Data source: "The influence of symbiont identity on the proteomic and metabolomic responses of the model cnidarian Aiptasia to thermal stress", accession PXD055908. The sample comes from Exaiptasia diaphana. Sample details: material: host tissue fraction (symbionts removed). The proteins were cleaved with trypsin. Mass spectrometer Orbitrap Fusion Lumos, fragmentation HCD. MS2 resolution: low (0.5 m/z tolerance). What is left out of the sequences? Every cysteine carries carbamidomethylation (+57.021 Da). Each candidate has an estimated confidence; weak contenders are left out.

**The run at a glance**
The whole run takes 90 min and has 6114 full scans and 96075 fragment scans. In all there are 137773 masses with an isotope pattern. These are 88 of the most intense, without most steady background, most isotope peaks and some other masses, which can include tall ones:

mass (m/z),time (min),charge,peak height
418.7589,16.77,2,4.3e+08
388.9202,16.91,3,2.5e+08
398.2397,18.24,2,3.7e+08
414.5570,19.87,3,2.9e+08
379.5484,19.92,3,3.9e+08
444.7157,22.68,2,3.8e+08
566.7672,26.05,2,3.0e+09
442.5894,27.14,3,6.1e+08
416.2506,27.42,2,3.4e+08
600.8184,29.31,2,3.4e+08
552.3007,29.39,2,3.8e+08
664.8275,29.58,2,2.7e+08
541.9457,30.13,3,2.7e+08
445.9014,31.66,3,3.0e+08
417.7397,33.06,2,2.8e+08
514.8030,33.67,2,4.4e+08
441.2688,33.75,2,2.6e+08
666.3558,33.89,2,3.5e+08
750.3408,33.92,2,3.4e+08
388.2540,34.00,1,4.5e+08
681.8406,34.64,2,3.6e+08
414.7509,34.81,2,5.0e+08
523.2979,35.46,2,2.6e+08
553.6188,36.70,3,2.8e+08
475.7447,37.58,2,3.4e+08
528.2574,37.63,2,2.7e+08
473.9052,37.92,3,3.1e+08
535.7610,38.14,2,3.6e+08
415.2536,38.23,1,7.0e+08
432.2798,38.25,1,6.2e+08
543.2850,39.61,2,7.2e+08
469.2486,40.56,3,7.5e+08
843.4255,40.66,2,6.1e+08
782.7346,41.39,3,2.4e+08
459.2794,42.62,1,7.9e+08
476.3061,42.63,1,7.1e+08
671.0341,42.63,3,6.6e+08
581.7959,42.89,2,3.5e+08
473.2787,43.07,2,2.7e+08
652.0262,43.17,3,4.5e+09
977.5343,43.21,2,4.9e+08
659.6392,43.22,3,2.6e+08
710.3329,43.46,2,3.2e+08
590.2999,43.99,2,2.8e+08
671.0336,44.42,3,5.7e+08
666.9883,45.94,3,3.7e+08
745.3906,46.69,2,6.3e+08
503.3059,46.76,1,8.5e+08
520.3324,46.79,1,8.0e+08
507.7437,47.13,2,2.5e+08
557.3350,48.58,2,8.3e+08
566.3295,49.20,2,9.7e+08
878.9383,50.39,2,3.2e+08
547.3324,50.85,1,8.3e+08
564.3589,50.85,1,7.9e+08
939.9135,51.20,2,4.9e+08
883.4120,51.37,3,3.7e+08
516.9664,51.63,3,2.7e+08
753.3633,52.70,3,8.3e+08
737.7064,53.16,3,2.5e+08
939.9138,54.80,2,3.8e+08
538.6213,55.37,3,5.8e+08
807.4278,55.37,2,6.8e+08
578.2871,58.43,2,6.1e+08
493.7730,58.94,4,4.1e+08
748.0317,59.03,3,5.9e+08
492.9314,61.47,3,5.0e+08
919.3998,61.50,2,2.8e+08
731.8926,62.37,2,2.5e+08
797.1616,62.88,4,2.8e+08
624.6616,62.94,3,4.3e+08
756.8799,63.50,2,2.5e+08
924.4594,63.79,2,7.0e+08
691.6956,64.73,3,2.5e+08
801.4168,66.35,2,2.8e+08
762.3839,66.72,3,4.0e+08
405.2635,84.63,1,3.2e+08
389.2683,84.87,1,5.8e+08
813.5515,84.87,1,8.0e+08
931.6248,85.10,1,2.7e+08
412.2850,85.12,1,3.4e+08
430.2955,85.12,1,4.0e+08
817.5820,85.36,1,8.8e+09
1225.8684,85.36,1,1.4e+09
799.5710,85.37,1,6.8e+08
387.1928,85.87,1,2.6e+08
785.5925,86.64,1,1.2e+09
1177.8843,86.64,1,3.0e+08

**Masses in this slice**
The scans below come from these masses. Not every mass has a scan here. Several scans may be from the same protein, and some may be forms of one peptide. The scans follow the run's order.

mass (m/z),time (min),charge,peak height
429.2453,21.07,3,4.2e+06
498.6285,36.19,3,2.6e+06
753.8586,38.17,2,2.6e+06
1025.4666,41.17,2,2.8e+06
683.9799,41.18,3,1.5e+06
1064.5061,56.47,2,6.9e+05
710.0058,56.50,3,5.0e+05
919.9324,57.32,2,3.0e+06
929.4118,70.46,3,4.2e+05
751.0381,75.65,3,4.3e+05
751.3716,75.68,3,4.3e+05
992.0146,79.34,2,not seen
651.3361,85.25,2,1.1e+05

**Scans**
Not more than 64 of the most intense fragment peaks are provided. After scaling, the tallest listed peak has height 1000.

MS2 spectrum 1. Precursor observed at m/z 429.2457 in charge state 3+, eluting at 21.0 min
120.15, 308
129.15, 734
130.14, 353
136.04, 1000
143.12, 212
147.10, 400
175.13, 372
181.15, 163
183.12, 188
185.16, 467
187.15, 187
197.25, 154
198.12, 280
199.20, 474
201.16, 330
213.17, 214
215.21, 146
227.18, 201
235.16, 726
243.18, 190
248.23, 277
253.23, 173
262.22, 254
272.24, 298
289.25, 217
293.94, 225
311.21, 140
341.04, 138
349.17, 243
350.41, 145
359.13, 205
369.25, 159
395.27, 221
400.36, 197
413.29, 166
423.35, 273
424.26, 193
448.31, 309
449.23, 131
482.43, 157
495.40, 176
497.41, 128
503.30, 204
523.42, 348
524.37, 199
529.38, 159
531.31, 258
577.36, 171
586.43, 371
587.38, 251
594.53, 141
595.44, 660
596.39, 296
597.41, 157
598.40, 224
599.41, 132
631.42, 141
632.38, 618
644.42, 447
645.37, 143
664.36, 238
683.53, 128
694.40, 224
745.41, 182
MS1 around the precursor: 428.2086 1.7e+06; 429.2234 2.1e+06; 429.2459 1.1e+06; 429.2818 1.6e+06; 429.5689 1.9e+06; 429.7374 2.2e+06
Top candidate: no reliable match

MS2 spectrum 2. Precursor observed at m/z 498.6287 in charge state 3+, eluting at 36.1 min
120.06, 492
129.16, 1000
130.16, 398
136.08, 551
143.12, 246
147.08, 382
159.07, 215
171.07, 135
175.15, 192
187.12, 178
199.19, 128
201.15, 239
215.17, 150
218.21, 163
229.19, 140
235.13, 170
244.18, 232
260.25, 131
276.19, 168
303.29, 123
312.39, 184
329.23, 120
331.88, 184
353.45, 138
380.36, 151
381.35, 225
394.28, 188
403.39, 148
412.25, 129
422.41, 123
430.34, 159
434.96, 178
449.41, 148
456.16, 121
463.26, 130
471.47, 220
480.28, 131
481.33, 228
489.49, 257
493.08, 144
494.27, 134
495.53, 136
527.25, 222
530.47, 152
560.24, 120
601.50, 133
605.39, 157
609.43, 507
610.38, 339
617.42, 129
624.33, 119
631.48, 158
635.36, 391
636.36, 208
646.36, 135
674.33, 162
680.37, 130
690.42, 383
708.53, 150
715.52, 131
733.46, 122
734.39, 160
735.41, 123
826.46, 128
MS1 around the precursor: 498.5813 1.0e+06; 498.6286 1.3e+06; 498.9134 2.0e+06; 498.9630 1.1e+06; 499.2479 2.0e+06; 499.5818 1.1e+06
Top candidate: FKEVFKDNIIIK
Probability: 95%
Lower-ranked matches: -
Fragment assignments: 147.08 = y1, 260.25 = y2, 715.52 = y6, 422.41 = y7++, 276.19 = b2, 129.16 = y1-H2O, 674.33 = b11++ or y11++, 120.06 = F immonium

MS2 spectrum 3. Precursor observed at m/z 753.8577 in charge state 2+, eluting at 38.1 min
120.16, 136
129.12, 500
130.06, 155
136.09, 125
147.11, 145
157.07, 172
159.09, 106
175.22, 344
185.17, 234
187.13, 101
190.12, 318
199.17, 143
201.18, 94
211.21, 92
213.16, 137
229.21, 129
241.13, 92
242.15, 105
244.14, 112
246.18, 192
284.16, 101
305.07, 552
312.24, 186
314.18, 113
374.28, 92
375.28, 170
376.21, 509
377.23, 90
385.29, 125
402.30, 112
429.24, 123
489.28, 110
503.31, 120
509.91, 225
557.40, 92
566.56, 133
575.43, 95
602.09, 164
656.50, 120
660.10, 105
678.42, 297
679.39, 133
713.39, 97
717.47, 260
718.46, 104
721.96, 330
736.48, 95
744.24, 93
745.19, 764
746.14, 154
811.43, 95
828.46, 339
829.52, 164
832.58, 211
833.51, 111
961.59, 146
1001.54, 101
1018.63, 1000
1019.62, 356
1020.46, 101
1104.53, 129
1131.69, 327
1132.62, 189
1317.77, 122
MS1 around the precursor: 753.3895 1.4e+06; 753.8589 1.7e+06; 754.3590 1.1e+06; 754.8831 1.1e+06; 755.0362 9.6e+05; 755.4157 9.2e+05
Top candidate: (+42.01)-M(+15.99)DALGEDTLKEAR
Probability: 99%
Lower-ranked matches: -
Fragment assignments: 175.22 = y1, 246.18 = y2, 375.28 = y3, 503.31 = y4, 717.47 = y6, 832.58 = y7, 961.59 = y8, 1018.63 = y9, 509.91 = y9++, 1131.69 = y10, 566.56 = y10++, 602.09 = y11++, 1317.77 = y12, 190.12 = b1, 305.07 = b2, 376.21 = b3, 489.28 = b4, 229.21 = y2-NH3, 1001.54 = y9-NH3, 745.19 = p-H2O++, 377.23 = b3 isotope, 718.46 = y6 isotope, 833.51 = y7 isotope, 1019.62 = y9 isotope

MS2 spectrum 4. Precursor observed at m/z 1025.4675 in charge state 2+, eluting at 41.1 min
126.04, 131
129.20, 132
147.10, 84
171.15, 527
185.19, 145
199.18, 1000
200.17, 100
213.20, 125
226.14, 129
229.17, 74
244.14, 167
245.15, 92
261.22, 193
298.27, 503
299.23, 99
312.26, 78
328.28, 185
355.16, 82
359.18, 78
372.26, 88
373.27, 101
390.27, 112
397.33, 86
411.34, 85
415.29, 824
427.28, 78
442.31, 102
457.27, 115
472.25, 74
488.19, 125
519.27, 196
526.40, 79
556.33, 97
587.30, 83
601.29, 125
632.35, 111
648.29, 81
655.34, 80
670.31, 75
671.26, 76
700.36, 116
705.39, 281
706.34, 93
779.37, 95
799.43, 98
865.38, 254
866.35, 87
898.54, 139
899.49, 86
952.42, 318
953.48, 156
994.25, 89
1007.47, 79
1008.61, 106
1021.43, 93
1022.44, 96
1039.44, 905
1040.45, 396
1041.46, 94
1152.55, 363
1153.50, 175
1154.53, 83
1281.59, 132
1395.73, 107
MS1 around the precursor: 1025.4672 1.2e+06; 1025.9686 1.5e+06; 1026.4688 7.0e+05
Top candidate: VVVLDENEISSCGEEENK
Probability: 99%
Lower-ranked matches: -
Fragment assignments: 147.10 = y1, 261.22 = y2, 390.27 = y3, 519.27 = y4, 648.29 = y5, 705.39 = y6, 865.38 = y7, 952.42 = y8, 1039.44 = y9, 1152.55 = y10, 1281.59 = y11, 1395.73 = y12, 199.18 = b2, 298.27 = b3, 411.34 = b4, 526.40 = b5, 655.34 = b6, 898.54 = b8, 129.20 = y1-H2O, 244.14 = y2-NH3, 372.26 = y3-H2O, 373.27 = y3-NH3, 1021.43 = y9-H2O, 1022.44 = y9-NH3, 171.15 = a2, 706.34 = y6 isotope, 866.35 = y7 isotope, 899.49 = b8 isotope, 953.48 = y8 isotope, 1040.45 = y9 isotope, 1153.50 = y10 isotope

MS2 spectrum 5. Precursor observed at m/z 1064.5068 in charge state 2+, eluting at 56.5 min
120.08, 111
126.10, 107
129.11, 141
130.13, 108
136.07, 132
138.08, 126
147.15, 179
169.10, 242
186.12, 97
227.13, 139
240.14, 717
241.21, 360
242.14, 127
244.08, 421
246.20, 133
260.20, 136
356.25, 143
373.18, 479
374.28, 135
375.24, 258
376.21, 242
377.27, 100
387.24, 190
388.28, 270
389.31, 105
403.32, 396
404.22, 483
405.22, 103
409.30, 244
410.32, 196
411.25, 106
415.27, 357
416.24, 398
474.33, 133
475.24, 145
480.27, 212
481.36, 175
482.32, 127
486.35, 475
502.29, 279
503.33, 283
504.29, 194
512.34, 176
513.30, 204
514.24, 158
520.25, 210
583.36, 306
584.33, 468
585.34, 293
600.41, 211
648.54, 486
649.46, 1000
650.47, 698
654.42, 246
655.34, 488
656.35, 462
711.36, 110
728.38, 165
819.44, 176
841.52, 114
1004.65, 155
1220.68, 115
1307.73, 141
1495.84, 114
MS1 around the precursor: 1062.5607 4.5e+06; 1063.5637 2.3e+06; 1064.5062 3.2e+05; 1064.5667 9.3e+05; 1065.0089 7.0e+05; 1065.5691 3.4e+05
Top candidate: NEEFLSTSSEYIQNPELK
Probability: 99%
Lower-ranked matches: -
Fragment assignments: 147.15 = y1, 260.20 = y2, 486.35 = y4, 600.41 = y5, 728.38 = y6, 841.52 = y7, 1004.65 = y8, 1220.68 = y10, 1307.73 = y11, 654.42 = y11++, 1495.84 = y13, 244.08 = b2, 373.18 = b3, 520.25 = b4, 129.11 = y1-H2O, 583.36 = y5-NH3, 711.36 = y6-NH3, 227.13 = b2-NH3, 356.25 = b3-NH3, 502.29 = b4-H2O, 503.33 = b4-NH3, 120.08 = F immonium, 136.07 = Y immonium, 374.28 = b3 isotope

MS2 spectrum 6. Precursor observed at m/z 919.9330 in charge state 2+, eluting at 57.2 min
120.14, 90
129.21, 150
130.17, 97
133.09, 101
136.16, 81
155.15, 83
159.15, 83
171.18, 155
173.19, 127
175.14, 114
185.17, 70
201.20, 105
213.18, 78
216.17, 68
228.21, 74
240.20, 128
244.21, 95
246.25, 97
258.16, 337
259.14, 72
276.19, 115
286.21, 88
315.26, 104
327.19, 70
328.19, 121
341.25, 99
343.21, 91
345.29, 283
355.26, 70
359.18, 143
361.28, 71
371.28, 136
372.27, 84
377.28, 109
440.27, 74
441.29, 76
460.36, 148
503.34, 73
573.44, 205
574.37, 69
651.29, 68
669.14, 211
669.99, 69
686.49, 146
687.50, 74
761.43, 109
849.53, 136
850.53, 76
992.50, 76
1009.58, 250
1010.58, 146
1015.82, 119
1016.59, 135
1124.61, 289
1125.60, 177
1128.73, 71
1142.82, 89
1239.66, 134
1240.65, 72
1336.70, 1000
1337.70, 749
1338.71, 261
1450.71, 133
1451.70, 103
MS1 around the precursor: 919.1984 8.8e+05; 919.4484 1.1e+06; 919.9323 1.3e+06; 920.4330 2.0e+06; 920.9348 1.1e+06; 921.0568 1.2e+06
Top candidate: TSSLNPDDCYILDVAR
Probability: 99%
Lower-ranked matches: -
Fragment assignments: 175.14 = y1, 246.25 = y2, 345.29 = y3, 460.36 = y4, 573.44 = y5, 686.49 = y6, 849.53 = y7, 1009.58 = y8, 1124.61 = y9, 1239.66 = y10, 1336.70 = y11, 669.14 = y11++, 1450.71 = y12, 276.19 = b3, 503.34 = b5, 228.21 = y2-H2O, 327.19 = y3-H2O, 328.19 = y3-NH3, 992.50 = y8-NH3, 171.18 = b2-H2O, 258.16 = b3-H2O, 371.28 = b4-H2O, 361.28 = a4, 136.16 = Y immonium, 574.37 = y5 isotope, 850.53 = y7 isotope, 1010.58 = y8 isotope, 1125.60 = y9 isotope, 1240.65 = y10 isotope, 1337.70 = y11 isotope, 1451.70 = y12 isotope

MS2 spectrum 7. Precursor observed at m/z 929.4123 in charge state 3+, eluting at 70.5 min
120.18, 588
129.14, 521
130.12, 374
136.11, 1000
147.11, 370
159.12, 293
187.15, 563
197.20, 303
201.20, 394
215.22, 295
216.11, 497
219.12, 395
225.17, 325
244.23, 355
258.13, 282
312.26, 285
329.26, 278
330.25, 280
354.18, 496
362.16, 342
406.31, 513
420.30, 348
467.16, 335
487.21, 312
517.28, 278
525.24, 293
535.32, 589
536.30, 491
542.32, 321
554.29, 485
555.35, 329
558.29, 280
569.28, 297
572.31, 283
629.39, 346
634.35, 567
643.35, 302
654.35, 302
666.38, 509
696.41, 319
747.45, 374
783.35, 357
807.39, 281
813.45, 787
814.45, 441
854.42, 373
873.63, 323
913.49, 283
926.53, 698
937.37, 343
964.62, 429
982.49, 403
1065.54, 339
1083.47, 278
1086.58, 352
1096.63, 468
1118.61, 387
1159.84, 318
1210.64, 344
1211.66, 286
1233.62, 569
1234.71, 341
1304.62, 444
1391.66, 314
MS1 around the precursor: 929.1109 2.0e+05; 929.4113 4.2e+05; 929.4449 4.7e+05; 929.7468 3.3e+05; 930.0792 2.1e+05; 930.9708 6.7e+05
Top candidate: M(+15.99)VDYEEAQTYAEENGLLFMETSAK isolated at M+1
Probability: 98%
Lower-ranked matches: -
Fragment assignments: 147.11 = y1, 406.31 = y4, 535.32 = y5, 666.38 = y6, 813.45 = y7, 926.53 = y8, 1096.63 = y10, 1210.64 = y11, 362.16 = b3, 525.24 = b4, 654.35 = b5, 783.35 = b6, 854.42 = b7, 982.49 = b8, 1083.47 = b9, 129.14 = y1-H2O, 517.28 = y5-H2O, 219.12 = a2, 120.18 = F immonium, 136.11 = Y immonium, 814.45 = y7 isotope, 1211.66 = y11 isotope

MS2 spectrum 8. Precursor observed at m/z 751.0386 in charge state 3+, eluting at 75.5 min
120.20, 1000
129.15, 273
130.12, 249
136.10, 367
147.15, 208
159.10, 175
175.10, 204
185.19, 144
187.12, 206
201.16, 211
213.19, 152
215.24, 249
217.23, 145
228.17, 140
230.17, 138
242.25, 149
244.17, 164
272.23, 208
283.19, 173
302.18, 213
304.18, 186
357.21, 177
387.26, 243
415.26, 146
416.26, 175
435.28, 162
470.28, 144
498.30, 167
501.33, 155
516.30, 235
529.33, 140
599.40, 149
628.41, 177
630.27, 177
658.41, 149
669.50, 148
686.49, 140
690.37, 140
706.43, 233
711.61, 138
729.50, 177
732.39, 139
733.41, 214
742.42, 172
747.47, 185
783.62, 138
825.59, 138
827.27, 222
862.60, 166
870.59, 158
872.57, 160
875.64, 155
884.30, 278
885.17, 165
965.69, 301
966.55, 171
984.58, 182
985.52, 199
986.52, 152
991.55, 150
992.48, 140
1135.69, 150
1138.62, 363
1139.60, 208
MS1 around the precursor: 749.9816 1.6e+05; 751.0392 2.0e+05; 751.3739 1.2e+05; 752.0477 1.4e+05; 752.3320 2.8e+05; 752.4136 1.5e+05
Top candidate: SSFYNSINSIFEDFVRPTK
Probability: 99%
Lower-ranked matches: -
Fragment assignments: 147.15 = y1, 501.33 = y4, 747.47 = y6, 862.60 = y7, 991.55 = y8, 1138.62 = y9, 783.62 = y13++, 827.27 = y14++, 884.30 = y15++, 965.69 = y16++, 175.10 = b2, 599.40 = b5, 129.15 = y1-H2O, 230.17 = y2-H2O, 729.50 = y6-H2O, 304.18 = b3-H2O, 686.49 = b6 or b12-H2O++, 120.20 = F immonium, 136.10 = Y immonium, 1139.60 = y9 isotope

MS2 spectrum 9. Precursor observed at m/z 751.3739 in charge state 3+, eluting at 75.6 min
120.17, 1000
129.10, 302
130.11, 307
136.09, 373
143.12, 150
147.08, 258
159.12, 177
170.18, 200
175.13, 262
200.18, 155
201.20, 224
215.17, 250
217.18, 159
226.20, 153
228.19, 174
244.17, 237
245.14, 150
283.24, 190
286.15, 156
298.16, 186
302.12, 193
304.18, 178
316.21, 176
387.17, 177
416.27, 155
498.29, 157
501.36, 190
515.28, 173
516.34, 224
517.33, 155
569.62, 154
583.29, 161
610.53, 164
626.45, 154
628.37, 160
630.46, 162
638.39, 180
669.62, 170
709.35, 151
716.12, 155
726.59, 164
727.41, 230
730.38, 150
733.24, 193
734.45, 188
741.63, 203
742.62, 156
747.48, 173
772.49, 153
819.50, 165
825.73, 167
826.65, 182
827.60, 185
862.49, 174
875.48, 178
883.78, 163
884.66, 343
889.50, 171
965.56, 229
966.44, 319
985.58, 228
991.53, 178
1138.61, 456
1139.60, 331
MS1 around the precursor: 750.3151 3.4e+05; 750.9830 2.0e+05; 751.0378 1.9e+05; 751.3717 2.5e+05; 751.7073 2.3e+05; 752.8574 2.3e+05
Top candidate: SSFYNSINSIFEDFVRPTK isolated at M+1
Probability: 98%
Lower-ranked matches: -
Fragment assignments: 501.36 = y4, 747.48 = y6, 862.49 = y7, 991.53 = y8, 1138.61 = y9, 626.45 = y10++, 965.56 = y16++, 175.13 = b2, 826.65 = b14++, 129.10 = y1-H2O, 130.11 = y1-NH3, 304.18 = b3-H2O, 147.08 = y1 or a2, 120.17 = F immonium, 136.09 = Y immonium, 1139.60 = y9 isotope

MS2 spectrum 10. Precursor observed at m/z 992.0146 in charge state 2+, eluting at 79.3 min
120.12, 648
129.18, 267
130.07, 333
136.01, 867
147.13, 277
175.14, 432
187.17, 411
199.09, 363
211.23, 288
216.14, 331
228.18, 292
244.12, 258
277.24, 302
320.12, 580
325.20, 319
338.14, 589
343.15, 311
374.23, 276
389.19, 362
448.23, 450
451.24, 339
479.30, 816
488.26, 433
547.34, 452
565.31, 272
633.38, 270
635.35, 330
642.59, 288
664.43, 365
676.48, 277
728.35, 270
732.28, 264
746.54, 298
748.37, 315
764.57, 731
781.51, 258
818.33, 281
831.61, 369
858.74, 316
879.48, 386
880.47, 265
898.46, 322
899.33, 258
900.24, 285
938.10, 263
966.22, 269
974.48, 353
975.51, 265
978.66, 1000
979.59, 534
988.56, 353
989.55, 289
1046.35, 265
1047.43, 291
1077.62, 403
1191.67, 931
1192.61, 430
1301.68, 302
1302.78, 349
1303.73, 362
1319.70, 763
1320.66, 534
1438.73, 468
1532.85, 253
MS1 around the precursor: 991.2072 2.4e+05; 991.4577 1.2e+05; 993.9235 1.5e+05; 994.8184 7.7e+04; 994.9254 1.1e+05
Top candidate: SSYINVQNVVDEFVTLR
Probability: 99%
Lower-ranked matches: -
Fragment assignments: 389.19 = y3, 488.26 = y4, 635.35 = y5, 764.57 = y6, 879.48 = y7, 978.66 = y8, 1077.62 = y9, 1191.67 = y10, 1319.70 = y11, 1532.85 = y13, 338.14 = b3, 451.24 = b4, 565.31 = b5, 664.43 = b6, 320.12 = b3-H2O, 547.34 = b5-H2O, 147.13 = a2, 175.14 = y1 or b2, 120.12 = F immonium, 136.01 = Y immonium, 880.47 = y7 isotope, 979.59 = y8 isotope, 1192.61 = y10 isotope, 1320.66 = y11 isotope

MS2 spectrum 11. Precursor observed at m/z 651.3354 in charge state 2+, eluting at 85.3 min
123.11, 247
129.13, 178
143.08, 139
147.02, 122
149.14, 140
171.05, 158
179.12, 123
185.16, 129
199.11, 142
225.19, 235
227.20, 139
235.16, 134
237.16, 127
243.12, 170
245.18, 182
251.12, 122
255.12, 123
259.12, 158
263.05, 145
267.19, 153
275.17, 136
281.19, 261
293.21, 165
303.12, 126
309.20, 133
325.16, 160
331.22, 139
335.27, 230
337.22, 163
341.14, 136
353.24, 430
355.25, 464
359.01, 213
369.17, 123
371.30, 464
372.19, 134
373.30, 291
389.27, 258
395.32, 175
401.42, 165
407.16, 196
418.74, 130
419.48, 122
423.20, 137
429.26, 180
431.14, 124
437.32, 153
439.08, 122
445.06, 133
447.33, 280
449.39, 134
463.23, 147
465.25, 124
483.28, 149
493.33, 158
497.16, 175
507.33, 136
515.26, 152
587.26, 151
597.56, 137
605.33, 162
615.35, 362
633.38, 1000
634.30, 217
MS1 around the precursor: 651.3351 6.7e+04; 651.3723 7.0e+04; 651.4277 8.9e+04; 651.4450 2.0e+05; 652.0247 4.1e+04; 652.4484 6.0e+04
Top candidate: none found

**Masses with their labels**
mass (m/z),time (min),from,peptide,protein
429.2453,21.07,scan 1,not assigned,-
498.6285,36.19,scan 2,FKEVFKDNIIIK,HP domain-containing protein (A0A913X6B7)
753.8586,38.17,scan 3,(+42.01)-M(+15.99)DALGEDTLKEAR,HP domain-containing protein (A0A913X6B7)
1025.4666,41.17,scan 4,VVVLDENEISSCGEEENK,HP domain-containing protein (A0A913X6B7)
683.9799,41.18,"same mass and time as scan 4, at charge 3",VVVLDENEISSCGEEENK,HP domain-containing protein (A0A913X6B7)
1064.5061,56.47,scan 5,NEEFLSTSSEYIQNPELK,Interferon-induced protein 44-like (A0A913Y6I6)
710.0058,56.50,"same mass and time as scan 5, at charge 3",NEEFLSTSSEYIQNPELK,Interferon-induced protein 44-like (A0A913Y6I6)
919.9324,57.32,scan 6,TSSLNPDDCYILDVAR,HP domain-containing protein (A0A913X6B7)
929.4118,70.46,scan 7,M(+15.99)VDYEEAQTYAEENGLLFMETSAK isolated at M+1,small monomeric GTPase (Q5UG12)
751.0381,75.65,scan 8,SSFYNSINSIFEDFVRPTK,Interferon-induced protein 44-like (A0A913Y6I6)
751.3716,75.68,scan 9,SSFYNSINSIFEDFVRPTK isolated at M+1,Interferon-induced protein 44-like (A0A913Y6I6)
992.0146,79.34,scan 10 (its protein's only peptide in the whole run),SSYINVQNVVDEFVTLR,Formin-like protein (A0A913XA72) (rests on one peptide)
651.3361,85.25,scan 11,not assigned,-

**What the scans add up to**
- Scans 2, 3, 4 and 6: 4 peptides of HP domain-containing protein (A0A913X6B7). These scans cover residues 1-13, 111-122, 160-175 and 207-224 of its 827 residues.
- Scans 5, 8 and 9: 2 peptides of Interferon-induced protein 44-like (A0A913Y6I6). These scans cover residues 73-91 and 153-170 of its 310 residues.